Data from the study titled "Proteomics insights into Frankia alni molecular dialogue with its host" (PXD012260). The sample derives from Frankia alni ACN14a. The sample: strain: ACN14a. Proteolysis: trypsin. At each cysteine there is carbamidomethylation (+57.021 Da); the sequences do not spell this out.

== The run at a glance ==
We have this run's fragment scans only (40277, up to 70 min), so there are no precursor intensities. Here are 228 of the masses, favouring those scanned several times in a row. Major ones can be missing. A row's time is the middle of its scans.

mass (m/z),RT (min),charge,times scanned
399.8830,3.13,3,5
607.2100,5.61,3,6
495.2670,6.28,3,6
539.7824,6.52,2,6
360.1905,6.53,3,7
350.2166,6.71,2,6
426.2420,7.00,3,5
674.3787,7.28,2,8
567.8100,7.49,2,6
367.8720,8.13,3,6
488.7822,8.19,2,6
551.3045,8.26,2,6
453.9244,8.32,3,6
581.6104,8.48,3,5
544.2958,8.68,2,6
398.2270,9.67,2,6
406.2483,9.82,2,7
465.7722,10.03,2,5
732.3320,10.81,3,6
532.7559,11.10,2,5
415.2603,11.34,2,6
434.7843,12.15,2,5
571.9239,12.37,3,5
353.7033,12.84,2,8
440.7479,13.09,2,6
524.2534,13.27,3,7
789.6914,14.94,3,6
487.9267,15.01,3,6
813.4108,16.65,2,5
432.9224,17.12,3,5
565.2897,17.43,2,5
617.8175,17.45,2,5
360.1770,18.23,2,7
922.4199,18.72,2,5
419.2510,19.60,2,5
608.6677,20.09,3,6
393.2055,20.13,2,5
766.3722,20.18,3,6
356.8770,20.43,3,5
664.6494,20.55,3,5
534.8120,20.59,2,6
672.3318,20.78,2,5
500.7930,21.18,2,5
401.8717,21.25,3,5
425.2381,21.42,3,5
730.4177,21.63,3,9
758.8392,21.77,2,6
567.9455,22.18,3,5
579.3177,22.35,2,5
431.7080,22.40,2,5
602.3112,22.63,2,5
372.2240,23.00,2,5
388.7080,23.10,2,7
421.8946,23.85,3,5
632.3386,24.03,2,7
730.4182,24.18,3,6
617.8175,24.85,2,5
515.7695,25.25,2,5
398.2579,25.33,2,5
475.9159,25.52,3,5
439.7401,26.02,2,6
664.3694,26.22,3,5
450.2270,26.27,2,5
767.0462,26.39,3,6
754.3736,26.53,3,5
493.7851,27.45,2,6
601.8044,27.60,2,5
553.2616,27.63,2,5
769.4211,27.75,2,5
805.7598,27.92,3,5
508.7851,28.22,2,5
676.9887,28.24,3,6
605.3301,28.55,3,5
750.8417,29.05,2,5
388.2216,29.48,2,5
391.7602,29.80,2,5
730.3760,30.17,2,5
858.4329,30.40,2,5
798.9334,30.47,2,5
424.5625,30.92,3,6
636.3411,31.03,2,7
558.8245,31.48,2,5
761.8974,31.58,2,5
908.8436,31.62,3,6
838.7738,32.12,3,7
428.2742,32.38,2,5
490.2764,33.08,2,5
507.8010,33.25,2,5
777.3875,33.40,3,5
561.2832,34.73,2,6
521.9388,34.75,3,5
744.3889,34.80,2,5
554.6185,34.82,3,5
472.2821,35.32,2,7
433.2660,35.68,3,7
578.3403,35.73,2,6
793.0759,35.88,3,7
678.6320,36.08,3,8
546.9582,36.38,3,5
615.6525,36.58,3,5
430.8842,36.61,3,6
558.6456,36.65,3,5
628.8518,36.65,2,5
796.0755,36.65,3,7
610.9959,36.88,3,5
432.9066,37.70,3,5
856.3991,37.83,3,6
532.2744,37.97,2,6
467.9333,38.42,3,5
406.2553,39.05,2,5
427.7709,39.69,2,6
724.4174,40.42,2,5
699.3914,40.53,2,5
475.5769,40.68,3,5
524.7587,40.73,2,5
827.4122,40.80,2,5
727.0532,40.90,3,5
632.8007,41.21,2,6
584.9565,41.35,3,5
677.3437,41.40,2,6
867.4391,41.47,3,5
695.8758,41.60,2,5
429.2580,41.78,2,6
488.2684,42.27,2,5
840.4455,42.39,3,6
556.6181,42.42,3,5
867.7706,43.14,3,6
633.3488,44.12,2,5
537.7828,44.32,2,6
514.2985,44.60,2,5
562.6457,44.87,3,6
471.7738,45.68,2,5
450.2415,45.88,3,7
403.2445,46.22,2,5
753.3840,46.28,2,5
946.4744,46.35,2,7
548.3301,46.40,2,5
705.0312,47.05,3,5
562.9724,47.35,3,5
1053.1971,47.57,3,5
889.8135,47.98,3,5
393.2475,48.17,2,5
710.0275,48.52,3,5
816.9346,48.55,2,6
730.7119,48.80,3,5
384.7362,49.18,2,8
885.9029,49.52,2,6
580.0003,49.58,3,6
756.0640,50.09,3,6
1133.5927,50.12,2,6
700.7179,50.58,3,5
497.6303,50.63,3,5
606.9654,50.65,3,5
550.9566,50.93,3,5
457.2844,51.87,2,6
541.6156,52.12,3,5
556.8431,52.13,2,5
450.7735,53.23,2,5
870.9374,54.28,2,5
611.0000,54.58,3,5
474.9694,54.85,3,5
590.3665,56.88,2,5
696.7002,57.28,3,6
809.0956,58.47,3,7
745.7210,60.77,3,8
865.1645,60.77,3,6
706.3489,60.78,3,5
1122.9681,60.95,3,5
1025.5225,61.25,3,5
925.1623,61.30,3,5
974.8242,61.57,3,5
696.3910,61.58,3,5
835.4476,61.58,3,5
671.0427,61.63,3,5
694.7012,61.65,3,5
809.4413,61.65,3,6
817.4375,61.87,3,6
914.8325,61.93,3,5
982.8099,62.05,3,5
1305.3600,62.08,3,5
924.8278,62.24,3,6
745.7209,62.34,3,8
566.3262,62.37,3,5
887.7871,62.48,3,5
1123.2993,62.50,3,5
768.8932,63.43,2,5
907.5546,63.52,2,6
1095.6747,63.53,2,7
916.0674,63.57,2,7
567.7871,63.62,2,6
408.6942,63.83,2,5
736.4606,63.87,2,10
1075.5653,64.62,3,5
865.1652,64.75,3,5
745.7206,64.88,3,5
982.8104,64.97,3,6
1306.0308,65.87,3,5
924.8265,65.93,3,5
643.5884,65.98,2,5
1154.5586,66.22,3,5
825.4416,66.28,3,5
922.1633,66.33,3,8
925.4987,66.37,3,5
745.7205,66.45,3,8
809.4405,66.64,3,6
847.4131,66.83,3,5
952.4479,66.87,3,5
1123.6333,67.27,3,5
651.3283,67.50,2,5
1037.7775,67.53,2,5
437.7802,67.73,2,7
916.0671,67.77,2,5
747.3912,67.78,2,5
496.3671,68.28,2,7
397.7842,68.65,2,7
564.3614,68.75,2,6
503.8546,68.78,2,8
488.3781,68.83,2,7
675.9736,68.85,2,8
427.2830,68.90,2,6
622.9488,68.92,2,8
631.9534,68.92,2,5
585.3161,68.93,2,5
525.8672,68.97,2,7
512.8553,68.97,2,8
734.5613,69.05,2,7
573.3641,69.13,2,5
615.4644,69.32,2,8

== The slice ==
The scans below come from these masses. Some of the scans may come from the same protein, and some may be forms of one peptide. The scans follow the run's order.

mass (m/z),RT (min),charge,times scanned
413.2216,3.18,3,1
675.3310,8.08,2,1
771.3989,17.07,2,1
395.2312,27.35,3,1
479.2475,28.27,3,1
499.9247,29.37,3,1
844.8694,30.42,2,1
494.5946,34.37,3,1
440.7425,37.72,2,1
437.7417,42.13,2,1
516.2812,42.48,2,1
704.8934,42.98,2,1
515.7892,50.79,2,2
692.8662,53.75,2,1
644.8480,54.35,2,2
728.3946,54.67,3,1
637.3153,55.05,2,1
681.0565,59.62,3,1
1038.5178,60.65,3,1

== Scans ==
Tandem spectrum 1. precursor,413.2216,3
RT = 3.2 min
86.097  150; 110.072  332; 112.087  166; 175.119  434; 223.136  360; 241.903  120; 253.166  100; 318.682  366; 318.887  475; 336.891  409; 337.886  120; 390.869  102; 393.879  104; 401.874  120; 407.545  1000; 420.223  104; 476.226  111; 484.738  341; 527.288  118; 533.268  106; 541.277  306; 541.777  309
Fragment assignments: [(175.119, "y1 +R"), (223.136, "y3 2+ +NR"), (484.738, "y7 2+"), (476.226, "y7-NH3 2+"), (253.166, "b2-NH3"), (407.545, "precursor-NH3 3+"), (86.097, "immonium L/I"), (110.072, "immonium H"), (112.087, "immonium R-NH3")]
Proposed peptides:
- LREQHENRR, probability 0.95

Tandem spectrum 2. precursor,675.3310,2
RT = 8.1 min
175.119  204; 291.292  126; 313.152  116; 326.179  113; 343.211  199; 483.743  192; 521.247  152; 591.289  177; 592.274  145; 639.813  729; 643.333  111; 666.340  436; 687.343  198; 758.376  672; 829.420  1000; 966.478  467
Fragment assignments: [(175.119, "y1 +R"), (343.211, "y3 +PA"), (687.343, "y7"), (758.376, "y8 +A"), (829.420, "y9 +A"), (966.478, "y10 +H"), (483.743, "y10 2+"), (591.289, "y13 2+ +GSA"), (639.813, "y14 2+ +P"), (313.152, "b4"), (521.247, "b6 +AH"), (326.179, "y3-NH3")]
Proposed peptides:
- APGSAHAAGTGEPAR, probability 0.99

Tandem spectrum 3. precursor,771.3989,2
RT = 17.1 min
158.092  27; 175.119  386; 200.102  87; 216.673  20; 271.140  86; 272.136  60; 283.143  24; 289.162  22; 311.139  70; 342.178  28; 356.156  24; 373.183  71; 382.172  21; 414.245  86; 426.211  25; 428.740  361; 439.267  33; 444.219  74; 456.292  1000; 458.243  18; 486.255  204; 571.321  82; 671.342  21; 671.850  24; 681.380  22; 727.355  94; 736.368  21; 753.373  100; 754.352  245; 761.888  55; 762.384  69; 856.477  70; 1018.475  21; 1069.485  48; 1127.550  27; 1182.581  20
Fragment assignments: [(175.119, "y1 +R"), (414.245, "y4 +PAA"), (856.477, "y9"), (428.740, "y9 2+"), (486.255, "y10 2+ +D"), (671.342, "y14 2+"), (200.102, "b2 +AQ"), (271.140, "b3 +A"), (342.178, "b4 +A"), (1127.550, "b12"), (158.092, "y1-NH3"), (681.380, "y7-NH3"), (1182.581, "y12-NH3"), (761.888, "precursor-H2O 2+"), (762.384, "precursor-NH3 2+")]
Proposed peptides:
- AQAALDDSAAGRPAAR with an M+1 precursor, probability 0.90

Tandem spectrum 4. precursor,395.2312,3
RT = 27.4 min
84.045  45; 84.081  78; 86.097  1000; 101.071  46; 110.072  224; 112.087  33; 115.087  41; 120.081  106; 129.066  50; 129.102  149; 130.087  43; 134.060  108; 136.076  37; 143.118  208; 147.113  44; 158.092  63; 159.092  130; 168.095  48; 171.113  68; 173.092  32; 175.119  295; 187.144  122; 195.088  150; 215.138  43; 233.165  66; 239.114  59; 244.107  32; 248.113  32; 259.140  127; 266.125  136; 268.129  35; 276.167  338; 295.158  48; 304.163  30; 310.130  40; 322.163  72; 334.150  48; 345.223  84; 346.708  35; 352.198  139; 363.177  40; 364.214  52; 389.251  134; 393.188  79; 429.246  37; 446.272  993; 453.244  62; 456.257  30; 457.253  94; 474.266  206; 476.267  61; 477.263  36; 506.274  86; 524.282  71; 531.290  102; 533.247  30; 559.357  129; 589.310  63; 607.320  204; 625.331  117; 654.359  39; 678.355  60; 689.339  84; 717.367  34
Fragment assignments: [(175.119, "y1 +R"), (276.167, "y2 +T"), (389.251, "y3 +I"), (446.272, "y4 +G"), (559.357, "y5 +L"), (215.138, "b2 +TL"), (352.198, "b3 +H"), (453.244, "b4 +T"), (524.282, "b5 +A"), (625.331, "b6 +T"), (158.092, "y1-NH3"), (259.140, "y2-NH3"), (429.246, "y4-NH3"), (476.267, "y9-H2O 2+"), (506.274, "b5-H2O"), (607.320, "b6-H2O"), (304.163, "b6-H2O 2+"), (187.144, "a2"), (143.118, "LG-CO internal"), (171.113, "LG internal"), (173.092, "TA internal"), (239.114, "HT internal"), (86.097, "immonium L/I"), (110.072, "immonium H"), (112.087, "immonium R-NH3")]
Proposed peptides:
- TLHTATLGITR, probability 0.99

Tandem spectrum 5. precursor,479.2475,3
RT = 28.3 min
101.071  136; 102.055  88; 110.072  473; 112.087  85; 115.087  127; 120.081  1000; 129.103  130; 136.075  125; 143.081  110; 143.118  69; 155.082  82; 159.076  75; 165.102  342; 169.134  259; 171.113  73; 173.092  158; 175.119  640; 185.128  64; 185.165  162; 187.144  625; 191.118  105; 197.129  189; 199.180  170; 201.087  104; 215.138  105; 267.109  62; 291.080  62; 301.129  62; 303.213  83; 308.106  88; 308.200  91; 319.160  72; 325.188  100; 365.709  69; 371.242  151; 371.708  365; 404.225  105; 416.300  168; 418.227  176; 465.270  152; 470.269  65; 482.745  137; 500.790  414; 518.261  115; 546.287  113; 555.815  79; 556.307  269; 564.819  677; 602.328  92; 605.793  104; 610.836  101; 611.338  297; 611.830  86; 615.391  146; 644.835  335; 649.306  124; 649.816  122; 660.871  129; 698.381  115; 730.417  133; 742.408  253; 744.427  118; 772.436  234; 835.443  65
Fragment assignments: [(175.119, "y1 +R"), (371.242, "y3 +PV"), (465.270, "y8 2+"), (500.790, "y9 2+ +A"), (564.819, "y10 2+ +Q"), (644.835, "y11 2+ +C"), (308.106, "b2 +FC"), (555.815, "y10-H2O 2+"), (556.307, "y10-NH3 2+"), (101.071, "immonium Q"), (112.087, "immonium R-NH3"), (120.081, "immonium F")]
Proposed peptides:
- FCQAGMITRPVR, probability 0.99

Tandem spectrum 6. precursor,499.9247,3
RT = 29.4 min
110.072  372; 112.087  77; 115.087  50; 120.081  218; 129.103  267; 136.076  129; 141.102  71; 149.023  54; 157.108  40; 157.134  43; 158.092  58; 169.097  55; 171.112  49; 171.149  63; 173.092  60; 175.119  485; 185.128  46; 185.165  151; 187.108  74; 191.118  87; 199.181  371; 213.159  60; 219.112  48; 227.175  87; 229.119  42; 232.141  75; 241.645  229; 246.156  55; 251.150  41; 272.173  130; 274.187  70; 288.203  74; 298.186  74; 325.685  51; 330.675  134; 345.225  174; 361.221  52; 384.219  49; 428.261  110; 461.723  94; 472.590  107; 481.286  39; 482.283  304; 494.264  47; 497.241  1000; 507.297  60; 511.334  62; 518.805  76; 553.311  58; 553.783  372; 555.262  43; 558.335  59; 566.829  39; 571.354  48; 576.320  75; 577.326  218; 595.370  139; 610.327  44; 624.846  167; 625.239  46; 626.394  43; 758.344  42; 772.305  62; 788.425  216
Fragment assignments: [(175.119, "y1 +R"), (274.187, "y2 +V"), (345.225, "y3 +A"), (482.283, "y4 +H"), (241.645, "y4 2+"), (595.370, "y5 +L"), (298.186, "y5 2+"), (428.261, "y7 2+ +FL"), (507.297, "y9 2+ +SA"), (384.219, "y10 3+ +H"), (157.108, "y1-H2O"), (158.092, "y1-NH3"), (566.829, "y10-H2O 2+"), (625.239, "b6-H2O"), (772.305, "b7-H2O"), (173.092, "a2"), (110.072, "immonium H"), (112.087, "immonium R-NH3"), (120.081, "immonium F")]
Proposed peptides:
- EAM[+15.9949]HSAFLLHAVR, probability 0.99

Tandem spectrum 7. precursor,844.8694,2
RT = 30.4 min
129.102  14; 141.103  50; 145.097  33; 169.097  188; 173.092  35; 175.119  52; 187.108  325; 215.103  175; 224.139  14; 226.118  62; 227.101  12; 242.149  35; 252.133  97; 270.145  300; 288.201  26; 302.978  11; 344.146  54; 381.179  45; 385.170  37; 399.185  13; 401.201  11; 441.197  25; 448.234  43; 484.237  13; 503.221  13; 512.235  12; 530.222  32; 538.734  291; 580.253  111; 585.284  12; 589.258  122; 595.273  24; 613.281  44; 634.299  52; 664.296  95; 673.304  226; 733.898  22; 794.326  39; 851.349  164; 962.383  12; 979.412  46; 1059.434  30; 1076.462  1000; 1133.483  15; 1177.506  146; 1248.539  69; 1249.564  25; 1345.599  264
Fragment assignments: [(175.119, "y1 +R"), (288.201, "y2 +L"), (448.234, "y3 +C"), (634.299, "y5 +GE"), (794.326, "y6 +C"), (851.349, "y7 +G"), (979.412, "y8 +Q"), (1076.462, "y9 +P"), (538.734, "y9 2+"), (1177.506, "y10 +T"), (589.258, "y10 2+"), (1248.539, "y11 +A"), (1345.599, "y12 +P"), (673.304, "y12 2+"), (215.103, "b2 +DV"), (344.146, "b3 +E"), (441.197, "b4 +P"), (512.235, "b5 +A"), (613.281, "b6 +T"), (962.383, "y8-NH3"), (1059.434, "y9-NH3"), (530.222, "y9-NH3 2+"), (580.253, "y10-H2O 2+"), (664.296, "y12-H2O 2+"), (595.273, "b6-H2O"), (187.108, "a2"), (484.237, "a5"), (585.284, "a6"), (141.103, "PA-CO internal"), (145.097, "AT-CO internal"), (169.097, "PA internal"), (173.092, "AT internal"), (226.118, "PQ internal"), (227.101, "EP internal"), (252.133, "PAT-H2O internal"), (270.145, "PAT internal"), (399.185, "EPAT internal")]
Proposed peptides:
- DVEPATPQGCGECLR, probability 0.99

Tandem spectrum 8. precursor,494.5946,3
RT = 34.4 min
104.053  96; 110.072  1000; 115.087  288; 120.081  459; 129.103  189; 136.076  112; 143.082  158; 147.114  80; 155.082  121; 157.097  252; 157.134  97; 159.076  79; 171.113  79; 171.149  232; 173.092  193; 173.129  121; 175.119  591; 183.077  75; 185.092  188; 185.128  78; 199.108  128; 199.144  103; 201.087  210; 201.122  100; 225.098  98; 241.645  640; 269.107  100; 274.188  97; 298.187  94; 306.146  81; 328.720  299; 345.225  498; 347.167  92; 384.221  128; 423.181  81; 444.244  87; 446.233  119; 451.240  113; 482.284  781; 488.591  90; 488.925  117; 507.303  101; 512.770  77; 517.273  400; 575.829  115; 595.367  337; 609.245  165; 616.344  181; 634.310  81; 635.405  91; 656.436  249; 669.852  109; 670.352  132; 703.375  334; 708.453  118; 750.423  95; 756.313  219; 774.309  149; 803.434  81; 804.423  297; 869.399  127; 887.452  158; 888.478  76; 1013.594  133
Against scan 6, this peptide measures about 15.99 Da lighter. The peaks in common include scan 6's y2, y3, y4, y4 2+, y5, y5 2+, y9 2+ and y10 3+.
Fragment assignments: [(175.119, "y1 +R"), (274.188, "y2 +V"), (345.225, "y3 +A"), (482.284, "y4 +H"), (241.645, "y4 2+"), (595.367, "y5 +L"), (298.187, "y5 2+"), (708.453, "y6 +L"), (1013.594, "y9 +SAF"), (507.303, "y9 2+"), (575.829, "y10 2+ +H"), (384.221, "y10 3+"), (201.087, "b2 +EA"), (183.077, "b2-H2O"), (609.245, "b6-H2O"), (756.313, "b7-H2O"), (869.399, "b8-H2O"), (173.092, "a2"), (488.591, "precursor-H2O 3+"), (488.925, "precursor-NH3 3+"), (159.076, "SA internal"), (171.113, "AV internal"), (225.098, "HS internal"), (269.107, "MH internal"), (306.146, "SAF internal"), (104.053, "immonium M"), (110.072, "immonium H"), (120.081, "immonium F")]
Proposed peptides:
- EAMHSAFLLHAVR, probability 0.99

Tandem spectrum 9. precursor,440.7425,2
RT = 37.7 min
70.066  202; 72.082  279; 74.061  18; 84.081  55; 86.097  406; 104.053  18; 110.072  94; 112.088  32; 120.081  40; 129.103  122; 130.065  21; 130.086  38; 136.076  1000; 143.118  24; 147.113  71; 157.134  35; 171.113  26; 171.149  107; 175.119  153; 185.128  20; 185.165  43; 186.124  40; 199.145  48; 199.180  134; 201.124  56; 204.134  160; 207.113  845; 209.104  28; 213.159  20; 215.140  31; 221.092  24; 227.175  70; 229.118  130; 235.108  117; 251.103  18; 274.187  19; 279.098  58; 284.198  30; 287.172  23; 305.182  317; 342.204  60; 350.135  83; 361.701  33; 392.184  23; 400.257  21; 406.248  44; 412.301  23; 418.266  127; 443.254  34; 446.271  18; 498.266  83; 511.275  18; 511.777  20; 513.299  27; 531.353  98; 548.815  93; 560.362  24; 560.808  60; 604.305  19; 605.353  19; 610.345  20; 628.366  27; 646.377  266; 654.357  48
Fragment assignments: [(147.113, "y1 +K"), (204.134, "y2 +G"), (305.182, "y3 +T"), (418.266, "y4 +L"), (531.353, "y5 +L"), (646.377, "y6 +D"), (235.108, "b2 +AY"), (350.135, "b3 +D"), (129.103, "y1-H2O"), (130.086, "y1-NH3"), (186.124, "y2-H2O"), (287.172, "y3-H2O"), (400.257, "y4-H2O"), (201.124, "y4-NH3 2+"), (628.366, "y6-H2O"), (207.113, "a2"), (199.180, "LL-CO internal"), (215.140, "LT internal"), (227.175, "LL internal"), (229.118, "DL internal"), (251.103, "YD-CO internal"), (279.098, "YD internal"), (342.204, "DLL internal"), (392.184, "YDL internal"), (74.061, "immonium T"), (84.081, "immonium K-NH3"), (86.097, "immonium L/I"), (136.076, "immonium Y")]
Proposed peptides:
- AYDLLTGK, probability 0.99

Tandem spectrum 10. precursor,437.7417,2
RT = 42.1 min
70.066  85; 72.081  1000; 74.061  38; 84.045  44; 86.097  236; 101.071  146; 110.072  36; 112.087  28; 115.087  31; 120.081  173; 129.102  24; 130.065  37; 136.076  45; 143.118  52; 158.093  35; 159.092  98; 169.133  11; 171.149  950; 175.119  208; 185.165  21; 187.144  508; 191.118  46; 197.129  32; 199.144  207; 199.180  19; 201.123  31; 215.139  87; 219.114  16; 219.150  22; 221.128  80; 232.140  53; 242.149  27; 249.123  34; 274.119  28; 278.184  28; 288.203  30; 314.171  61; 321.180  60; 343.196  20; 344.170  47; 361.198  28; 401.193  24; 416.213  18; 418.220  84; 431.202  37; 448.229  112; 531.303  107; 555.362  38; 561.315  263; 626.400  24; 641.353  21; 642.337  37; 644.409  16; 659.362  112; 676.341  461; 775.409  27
Fragment assignments: [(175.119, "y1 +R"), (361.198, "y2 +W"), (448.229, "y3 +S"), (561.315, "y4 +L"), (676.341, "y5 +D"), (775.409, "y6 +V"), (199.144, "b2 +VV"), (314.171, "b3 +D"), (158.093, "y1-NH3"), (344.170, "y2-NH3"), (431.202, "y3-NH3"), (171.149, "a2"), (201.123, "LS internal"), (274.119, "SW internal"), (72.081, "immonium V"), (86.097, "immonium L/I"), (112.087, "immonium R-NH3"), (159.092, "immonium W")]
Proposed peptides:
- VVDLSWR, probability 0.99

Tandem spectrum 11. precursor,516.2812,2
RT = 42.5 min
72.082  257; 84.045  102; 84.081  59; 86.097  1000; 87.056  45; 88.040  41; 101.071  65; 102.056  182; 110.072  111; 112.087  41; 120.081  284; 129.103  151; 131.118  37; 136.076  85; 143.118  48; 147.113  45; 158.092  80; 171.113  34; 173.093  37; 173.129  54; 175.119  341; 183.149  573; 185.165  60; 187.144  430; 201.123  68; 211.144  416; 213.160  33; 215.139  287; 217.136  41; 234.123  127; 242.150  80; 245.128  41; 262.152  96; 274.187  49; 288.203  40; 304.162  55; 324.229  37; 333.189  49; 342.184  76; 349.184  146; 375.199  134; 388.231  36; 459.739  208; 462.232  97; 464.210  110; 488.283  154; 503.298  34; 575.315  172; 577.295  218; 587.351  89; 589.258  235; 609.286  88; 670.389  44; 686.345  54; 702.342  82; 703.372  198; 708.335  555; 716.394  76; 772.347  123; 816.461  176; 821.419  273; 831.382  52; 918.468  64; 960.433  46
Fragment assignments: [(175.119, "y1 +R"), (262.152, "y2 +S"), (349.184, "y3 +S"), (464.210, "y4 +D"), (577.295, "y5 +I"), (708.335, "y6 +M"), (821.419, "y7 +I"), (918.468, "y8 +P"), (459.739, "y8 2+"), (211.144, "b2 +LP"), (324.229, "b3 +I"), (158.092, "y1-NH3"), (245.128, "y2-NH3"), (183.149, "a2"), (342.184, "PIM internal"), (86.097, "immonium L/I"), (88.040, "immonium D"), (112.087, "immonium R-NH3")]
Proposed peptides:
- LPIMIDSSR, probability 0.99
Looks chimeric with: TLIQLAESR [z=2] - b2 215.139, y4 462.232, y5 575.315, y6 703.372, y7 816.461

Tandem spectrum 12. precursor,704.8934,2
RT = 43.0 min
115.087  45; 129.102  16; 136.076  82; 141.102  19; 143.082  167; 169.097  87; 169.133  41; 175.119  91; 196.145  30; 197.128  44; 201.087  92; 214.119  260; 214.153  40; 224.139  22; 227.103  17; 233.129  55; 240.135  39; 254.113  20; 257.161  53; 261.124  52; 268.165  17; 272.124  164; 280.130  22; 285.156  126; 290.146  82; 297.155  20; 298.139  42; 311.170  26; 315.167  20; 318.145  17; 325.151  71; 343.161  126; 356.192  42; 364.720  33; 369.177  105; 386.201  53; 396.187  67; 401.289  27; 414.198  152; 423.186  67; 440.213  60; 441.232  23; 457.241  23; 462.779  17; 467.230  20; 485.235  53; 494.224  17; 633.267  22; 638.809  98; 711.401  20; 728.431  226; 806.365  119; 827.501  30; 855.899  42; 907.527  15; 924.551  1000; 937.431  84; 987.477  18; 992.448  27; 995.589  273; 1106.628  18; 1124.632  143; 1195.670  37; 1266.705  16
Fragment assignments: [(175.119, "y1 +R"), (401.289, "y3 +II"), (728.431, "y6 +PTE"), (827.501, "y7 +V"), (924.551, "y8 +P"), (462.779, "y8 2+"), (995.589, "y9 +A"), (1124.632, "y10 +E"), (1195.670, "y11 +A"), (1266.705, "y12 +A"), (143.082, "b2 +AA"), (214.119, "b3 +A"), (285.156, "b4 +A"), (414.198, "b5 +E"), (485.235, "b6 +A"), (711.401, "y6-NH3"), (907.527, "y8-NH3"), (1106.628, "y10-H2O"), (396.187, "b5-H2O"), (467.230, "b6-H2O"), (115.087, "a2"), (257.161, "a4"), (386.201, "a5"), (457.241, "a6"), (141.102, "AP-CO internal"), (169.097, "AP internal"), (169.133, "PV-CO internal"), (197.128, "PV internal"), (201.087, "AE internal"), (254.113, "AAE-H2O internal"), (268.165, "APV internal"), (272.124, "AAE internal"), (280.130, "EAP-H2O internal"), (298.139, "EAP internal"), (343.161, "AAAE internal"), (369.177, "AEAP internal"), (441.232, "PTEI internal")]
Proposed peptides:
- AAAAEAPVPTEIIR, probability 0.99

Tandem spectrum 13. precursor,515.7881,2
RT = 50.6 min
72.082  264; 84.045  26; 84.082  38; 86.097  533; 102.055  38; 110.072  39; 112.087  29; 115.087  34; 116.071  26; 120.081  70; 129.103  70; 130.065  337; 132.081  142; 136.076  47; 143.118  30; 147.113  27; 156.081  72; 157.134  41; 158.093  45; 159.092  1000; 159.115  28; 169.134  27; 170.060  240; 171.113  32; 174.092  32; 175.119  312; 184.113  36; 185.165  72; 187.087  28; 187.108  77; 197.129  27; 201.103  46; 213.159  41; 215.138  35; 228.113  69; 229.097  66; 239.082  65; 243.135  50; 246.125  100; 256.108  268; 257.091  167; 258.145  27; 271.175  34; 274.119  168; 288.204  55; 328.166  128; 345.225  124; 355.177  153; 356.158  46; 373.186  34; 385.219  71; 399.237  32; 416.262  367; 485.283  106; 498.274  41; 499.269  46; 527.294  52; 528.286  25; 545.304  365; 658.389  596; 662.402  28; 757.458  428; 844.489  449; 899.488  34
Fragment assignments: [(175.119, "y1 +R"), (288.204, "y2 +L"), (345.225, "y3 +G"), (416.262, "y4 +A"), (545.304, "y5 +E"), (658.389, "y6 +L"), (757.458, "y7 +V"), (844.489, "y8 +S"), (274.119, "b2 +WS"), (373.186, "b3 +V"), (158.093, "y1-NH3"), (271.175, "y2-NH3"), (399.237, "y4-NH3"), (527.294, "y5-H2O"), (256.108, "b2-H2O"), (355.177, "b3-H2O"), (246.125, "a2"), (143.118, "GL-CO internal"), (159.115, "SV-CO internal"), (171.113, "GL internal"), (185.165, "VL-CO internal"), (187.108, "SV internal"), (213.159, "VL internal"), (215.138, "LE-CO internal"), (243.135, "LE internal"), (72.082, "immonium V"), (84.045, "immonium E-H2O"), (86.097, "immonium L/I"), (102.055, "immonium E"), (112.087, "immonium R-NH3"), (159.092, "immonium W")]
Proposed peptides:
- WSVLEAGLR, probability 0.99

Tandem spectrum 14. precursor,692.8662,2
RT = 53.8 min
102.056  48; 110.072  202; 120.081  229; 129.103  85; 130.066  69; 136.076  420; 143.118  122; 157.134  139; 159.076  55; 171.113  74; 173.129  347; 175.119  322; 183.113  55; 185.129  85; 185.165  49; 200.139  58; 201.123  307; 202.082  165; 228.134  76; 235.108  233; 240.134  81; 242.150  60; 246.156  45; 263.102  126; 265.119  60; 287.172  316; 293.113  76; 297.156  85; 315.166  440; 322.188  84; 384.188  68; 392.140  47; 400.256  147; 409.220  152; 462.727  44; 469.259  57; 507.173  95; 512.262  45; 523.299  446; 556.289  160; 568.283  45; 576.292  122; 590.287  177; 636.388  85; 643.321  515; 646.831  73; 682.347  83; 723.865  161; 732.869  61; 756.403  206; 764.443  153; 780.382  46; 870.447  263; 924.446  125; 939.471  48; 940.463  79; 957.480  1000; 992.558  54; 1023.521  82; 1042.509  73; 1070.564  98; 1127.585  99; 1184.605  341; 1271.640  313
Fragment assignments: [(175.119, "y1 +R"), (322.188, "y2 +F"), (409.220, "y3 +S"), (556.289, "y4 +F"), (643.321, "y5 +S"), (756.403, "y6 +L"), (870.447, "y7 +N"), (957.480, "y8 +S"), (1070.564, "y9 +I"), (1127.585, "y10 +G"), (1184.605, "y11 +G"), (1271.640, "y12 +S"), (201.123, "b2 +IS"), (315.166, "b4 +GG"), (939.471, "y8-H2O"), (183.113, "b2-H2O"), (240.134, "b3-H2O"), (297.156, "b4-H2O"), (173.129, "a2"), (287.172, "a4"), (143.118, "GI-CO internal"), (171.113, "GI internal"), (200.139, "NL-CO internal"), (202.082, "SN internal"), (228.134, "NL internal"), (235.108, "SF internal"), (120.081, "immonium F")]
Proposed peptides:
- ISGGISNLSFSFR, probability 0.99

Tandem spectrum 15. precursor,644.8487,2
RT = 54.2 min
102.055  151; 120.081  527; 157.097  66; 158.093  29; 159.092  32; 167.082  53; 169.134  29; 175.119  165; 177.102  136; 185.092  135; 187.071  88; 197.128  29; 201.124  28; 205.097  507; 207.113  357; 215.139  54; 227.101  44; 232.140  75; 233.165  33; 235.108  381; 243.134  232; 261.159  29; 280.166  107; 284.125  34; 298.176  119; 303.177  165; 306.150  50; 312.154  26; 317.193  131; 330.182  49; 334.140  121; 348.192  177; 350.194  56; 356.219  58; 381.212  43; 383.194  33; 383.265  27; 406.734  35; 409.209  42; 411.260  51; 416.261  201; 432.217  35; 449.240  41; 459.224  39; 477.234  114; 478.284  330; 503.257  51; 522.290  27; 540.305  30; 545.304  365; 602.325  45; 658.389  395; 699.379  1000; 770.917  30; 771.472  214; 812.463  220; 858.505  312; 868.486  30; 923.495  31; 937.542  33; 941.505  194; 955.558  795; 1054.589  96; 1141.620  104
Fragment assignments: [(175.119, "y1 +R"), (232.140, "y2 +G"), (303.177, "y3 +A"), (416.261, "y4 +I"), (545.304, "y5 +E"), (658.389, "y6 +L"), (771.472, "y7 +L"), (858.505, "y8 +S"), (955.558, "y9 +P"), (478.284, "y9 2+"), (1141.620, "y11 +GE"), (205.097, "b2 +FG"), (334.140, "b3 +E"), (158.093, "y1-NH3"), (937.542, "y9-H2O"), (177.102, "a2"), (157.097, "PS-CO internal"), (167.082, "PS-H2O internal"), (185.092, "PS internal"), (187.071, "GE internal"), (201.124, "SL internal"), (215.139, "LE-CO internal"), (227.101, "EP internal"), (243.134, "LE internal"), (280.166, "PSL-H2O internal"), (284.125, "GEP internal"), (298.176, "PSL internal"), (356.219, "LLE internal"), (411.260, "PSLL internal"), (540.305, "PSLLE internal"), (102.055, "immonium E"), (120.081, "immonium F")]
Proposed peptides:
- FGEPSLLEIAGR, probability 0.99
Looks chimeric with: SFLELPVADAAR [z=2] - b2 235.108, y3 317.193, b3 348.192, y4 432.217, b4 477.234, y5 503.257, y6 602.325, y7 699.379, y8 812.463, y9 941.505, y10 1054.589

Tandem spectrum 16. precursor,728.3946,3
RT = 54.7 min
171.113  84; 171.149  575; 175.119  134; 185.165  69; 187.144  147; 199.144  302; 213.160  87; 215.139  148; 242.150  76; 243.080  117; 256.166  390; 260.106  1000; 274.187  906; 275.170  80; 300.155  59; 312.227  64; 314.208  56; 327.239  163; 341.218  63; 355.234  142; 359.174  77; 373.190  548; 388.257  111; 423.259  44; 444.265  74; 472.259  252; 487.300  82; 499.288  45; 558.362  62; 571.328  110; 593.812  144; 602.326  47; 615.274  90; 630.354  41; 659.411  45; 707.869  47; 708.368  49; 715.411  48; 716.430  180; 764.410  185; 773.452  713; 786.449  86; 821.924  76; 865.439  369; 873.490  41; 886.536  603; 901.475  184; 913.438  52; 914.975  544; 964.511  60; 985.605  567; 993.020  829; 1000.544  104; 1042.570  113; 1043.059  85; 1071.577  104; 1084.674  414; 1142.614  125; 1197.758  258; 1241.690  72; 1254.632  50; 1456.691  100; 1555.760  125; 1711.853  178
Fragment assignments: [(175.119, "y1 +R"), (274.187, "y2 +V"), (630.354, "y5 +QLD"), (593.812, "y10 2+"), (707.869, "y12 2+ +LD"), (764.410, "y13 2+ +L"), (821.924, "y14 2+ +D"), (865.439, "y15 2+ +S"), (914.975, "y16 2+ +V"), (964.511, "y17 2+ +V"), (993.020, "y18 2+ +G"), (199.144, "b2 +VV"), (256.166, "b3 +G"), (355.234, "b4 +V"), (1711.853, "y15-H2O"), (171.149, "a2"), (327.239, "a4"), (300.155, "LDA internal"), (708.368, "y12 2+ iso1")]
Proposed peptides:
- VVGVVSDLLDAERAEQLDVR, probability 0.99
Looks chimeric with: MQIVVIGGTGLIGAK [z=2] - b2 260.106, y3 275.170, b3 373.190, y4 388.257, b4 472.259, y6 558.362, b5 571.328, y7 659.411, y8 716.430, y9 773.452, y10 886.536, y11 985.605, y12 1084.674, y13 1197.758

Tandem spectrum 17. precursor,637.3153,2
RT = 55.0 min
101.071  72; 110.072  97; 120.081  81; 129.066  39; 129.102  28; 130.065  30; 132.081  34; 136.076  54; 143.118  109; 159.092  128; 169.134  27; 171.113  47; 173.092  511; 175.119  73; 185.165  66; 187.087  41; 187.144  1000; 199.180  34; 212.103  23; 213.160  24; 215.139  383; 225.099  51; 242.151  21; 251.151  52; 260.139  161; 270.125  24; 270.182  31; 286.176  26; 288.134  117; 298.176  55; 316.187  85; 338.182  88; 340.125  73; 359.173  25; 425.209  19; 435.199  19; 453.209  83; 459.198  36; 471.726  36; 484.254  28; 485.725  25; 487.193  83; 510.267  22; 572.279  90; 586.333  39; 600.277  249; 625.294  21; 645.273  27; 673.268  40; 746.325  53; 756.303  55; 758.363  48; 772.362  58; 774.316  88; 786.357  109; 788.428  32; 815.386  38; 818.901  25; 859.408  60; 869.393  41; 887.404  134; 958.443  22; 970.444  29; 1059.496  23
Fragment assignments: [(173.092, "y2 +PG"), (286.176, "y3 +L"), (510.267, "y5 +SH"), (625.294, "y6 +D"), (772.362, "y7 +F"), (958.443, "y8 +W"), (1059.496, "y9 +T"), (215.139, "b2 +TL"), (316.187, "b3 +T"), (298.176, "b3-H2O"), (484.254, "b4-H2O"), (970.444, "b8-H2O"), (485.725, "b8-H2O 2+"), (187.144, "a2"), (225.099, "SH internal"), (251.151, "HL internal"), (260.139, "TW-CO internal"), (270.125, "TW-H2O internal"), (288.134, "TW internal"), (338.182, "SHL internal"), (340.125, "DSH internal"), (453.209, "DSHL internal"), (487.193, "FDSH internal"), (110.072, "immonium H"), (120.081, "immonium F"), (159.092, "immonium W")]
Proposed peptides:
- TLTWFDSHLPG, probability 0.99

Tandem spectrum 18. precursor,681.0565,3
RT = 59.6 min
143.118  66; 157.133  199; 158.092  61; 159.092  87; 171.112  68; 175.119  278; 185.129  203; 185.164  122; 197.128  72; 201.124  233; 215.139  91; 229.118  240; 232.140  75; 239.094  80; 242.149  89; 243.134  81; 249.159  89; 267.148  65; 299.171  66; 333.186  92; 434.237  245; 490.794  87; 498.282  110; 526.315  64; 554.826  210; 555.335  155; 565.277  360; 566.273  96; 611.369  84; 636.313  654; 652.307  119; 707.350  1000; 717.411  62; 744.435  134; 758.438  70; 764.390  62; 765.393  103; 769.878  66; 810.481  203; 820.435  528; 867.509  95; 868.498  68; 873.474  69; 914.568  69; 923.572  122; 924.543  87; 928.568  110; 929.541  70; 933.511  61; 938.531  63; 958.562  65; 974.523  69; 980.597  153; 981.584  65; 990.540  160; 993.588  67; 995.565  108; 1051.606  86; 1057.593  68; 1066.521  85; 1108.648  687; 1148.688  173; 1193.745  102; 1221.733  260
Fragment assignments: [(175.119, "y1 +R"), (232.140, "y2 +G"), (333.186, "y3 +T"), (434.237, "y4 +T"), (565.277, "y5 +M"), (636.313, "y6 +A"), (707.350, "y7 +A"), (820.435, "y8 +L"), (933.511, "y9 +L"), (990.540, "y10 +G"), (185.129, "b2 +LA"), (242.149, "b3 +G"), (810.481, "b8"), (923.572, "b9 +L"), (980.597, "b10 +G"), (490.794, "b10 2+"), (526.315, "b11 2+ +A"), (1108.648, "b12 +G"), (554.826, "b12 2+"), (1221.733, "b13 +L"), (611.369, "b13 2+"), (158.092, "y1-NH3"), (157.133, "a2"), (143.118, "GI-CO internal"), (171.112, "GI internal"), (201.124, "DL-CO internal"), (229.118, "DL internal"), (299.171, "LGAG internal")]
Proposed peptides:
- LAGIRDLALGAGLLAAMTTGR, probability 0.99

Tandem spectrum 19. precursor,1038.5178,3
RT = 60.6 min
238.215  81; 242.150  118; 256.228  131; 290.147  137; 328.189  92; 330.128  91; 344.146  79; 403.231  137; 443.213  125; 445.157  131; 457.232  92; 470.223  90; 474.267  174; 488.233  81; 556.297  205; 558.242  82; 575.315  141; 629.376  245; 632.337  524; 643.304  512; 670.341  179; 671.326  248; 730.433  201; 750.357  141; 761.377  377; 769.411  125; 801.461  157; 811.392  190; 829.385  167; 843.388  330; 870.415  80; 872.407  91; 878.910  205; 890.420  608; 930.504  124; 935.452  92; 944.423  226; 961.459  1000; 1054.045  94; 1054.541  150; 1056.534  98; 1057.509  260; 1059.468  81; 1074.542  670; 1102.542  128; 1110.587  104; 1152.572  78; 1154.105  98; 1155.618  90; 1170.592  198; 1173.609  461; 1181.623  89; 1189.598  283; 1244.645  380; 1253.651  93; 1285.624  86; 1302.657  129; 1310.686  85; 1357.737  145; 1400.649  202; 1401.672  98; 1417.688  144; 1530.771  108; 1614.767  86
Fragment assignments: [(290.147, "y2 +DR"), (403.231, "y3 +L"), (474.267, "y4 +A"), (575.315, "y5 +T"), (632.337, "y6 +G"), (761.377, "y7 +E"), (890.420, "y8 +E"), (961.459, "y9 +A"), (1074.542, "y10 +L"), (1173.609, "y11 +V"), (1244.645, "y12 +A"), (1357.737, "y13 +L"), (328.189, "b3 +VVE"), (443.213, "b4 +D"), (556.297, "b5 +L"), (671.326, "b6 +D"), (829.385, "b8 +GT"), (944.423, "b9 +D"), (1057.509, "b10 +L"), (1170.592, "b11 +L"), (1285.624, "b12 +D"), (1400.649, "b13 +D"), (872.407, "y8-H2O"), (1056.534, "y10-H2O"), (811.392, "b8-H2O"), (1152.572, "b11-H2O"), (330.128, "DDV internal"), (344.146, "VED internal"), (445.157, "DDVD internal"), (457.232, "VEDL internal")]
Proposed peptides:
- VVEDLDGTDLLDDVDAALAVLAEEGTALDR, probability 0.99

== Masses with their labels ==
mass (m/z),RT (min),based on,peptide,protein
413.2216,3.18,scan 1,LREQHENRR,metH
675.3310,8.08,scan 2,APGSAHAAGTGEPAR,N-acetyltransferase (Q0RAY4)
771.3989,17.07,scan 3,AQAALDDSAAGRPAAR with an M+1 precursor,metH
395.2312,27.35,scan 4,TLHTATLGITR,Integral membrane protein (Q0RJ97)
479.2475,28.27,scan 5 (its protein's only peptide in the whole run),FCQAGMITRPVR,Fe-S oxidoreductase (Q0RPG2) (rests on one peptide)
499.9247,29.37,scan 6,EAM[+15.9949]HSAFLLHAVR,metH
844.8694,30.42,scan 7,DVEPATPQGCGECLR,UBP-type domain-containing protein (Q0RHU6)
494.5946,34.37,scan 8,EAMHSAFLLHAVR,metH
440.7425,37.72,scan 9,AYDLLTGK,metH
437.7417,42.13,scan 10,VVDLSWR,metH
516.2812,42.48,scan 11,LPIMIDSSR,metH
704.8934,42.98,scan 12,AAAAEAPVPTEIIR,Dienelactone hydrolase domain-containing protein (Q0RRX1)
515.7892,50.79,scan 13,WSVLEAGLR,metH
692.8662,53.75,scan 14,ISGGISNLSFSFR,metH
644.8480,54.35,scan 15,FGEPSLLEIAGR,Dienelactone hydrolase domain-containing protein (Q0RRX1)
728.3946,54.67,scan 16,VVGVVSDLLDAERAEQLDVR,metH
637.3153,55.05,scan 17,TLTWFDSHLPG,Dienelactone hydrolase domain-containing protein (Q0RRX1)
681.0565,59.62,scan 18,LAGIRDLALGAGLLAAMTTGR,Integral membrane protein (Q0RJ97)
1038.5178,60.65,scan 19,VVEDLDGTDLLDDVDAALAVLAEEGTALDR,Dienelactone hydrolase domain-containing protein (Q0RRX1)

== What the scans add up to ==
- Scans 1, 3, 6, 8, 9, 10, 11, 13, 14 and 16: 9 peptides of Methionine synthase (metH, Q0RU92). These scans cover residues 404-421, 479-486, 533-545, 552-564, 621-627, 713-728, 848-867 and 875-883 of its 1200 residues.
- Scans 4 and 18: 2 peptides of Integral membrane protein (FRAAL3772, Q0RJ97). These scans cover residues 19-29 and 63-83 of its 141 residues.
- Scans 12, 15, 17 and 19: 4 peptides of Dienelactone hydrolase domain-containing protein (FRAAL1029, Q0RRX1). These scans cover residues 82-111, 149-160, 186-199 and 228-238 of its 238 residues.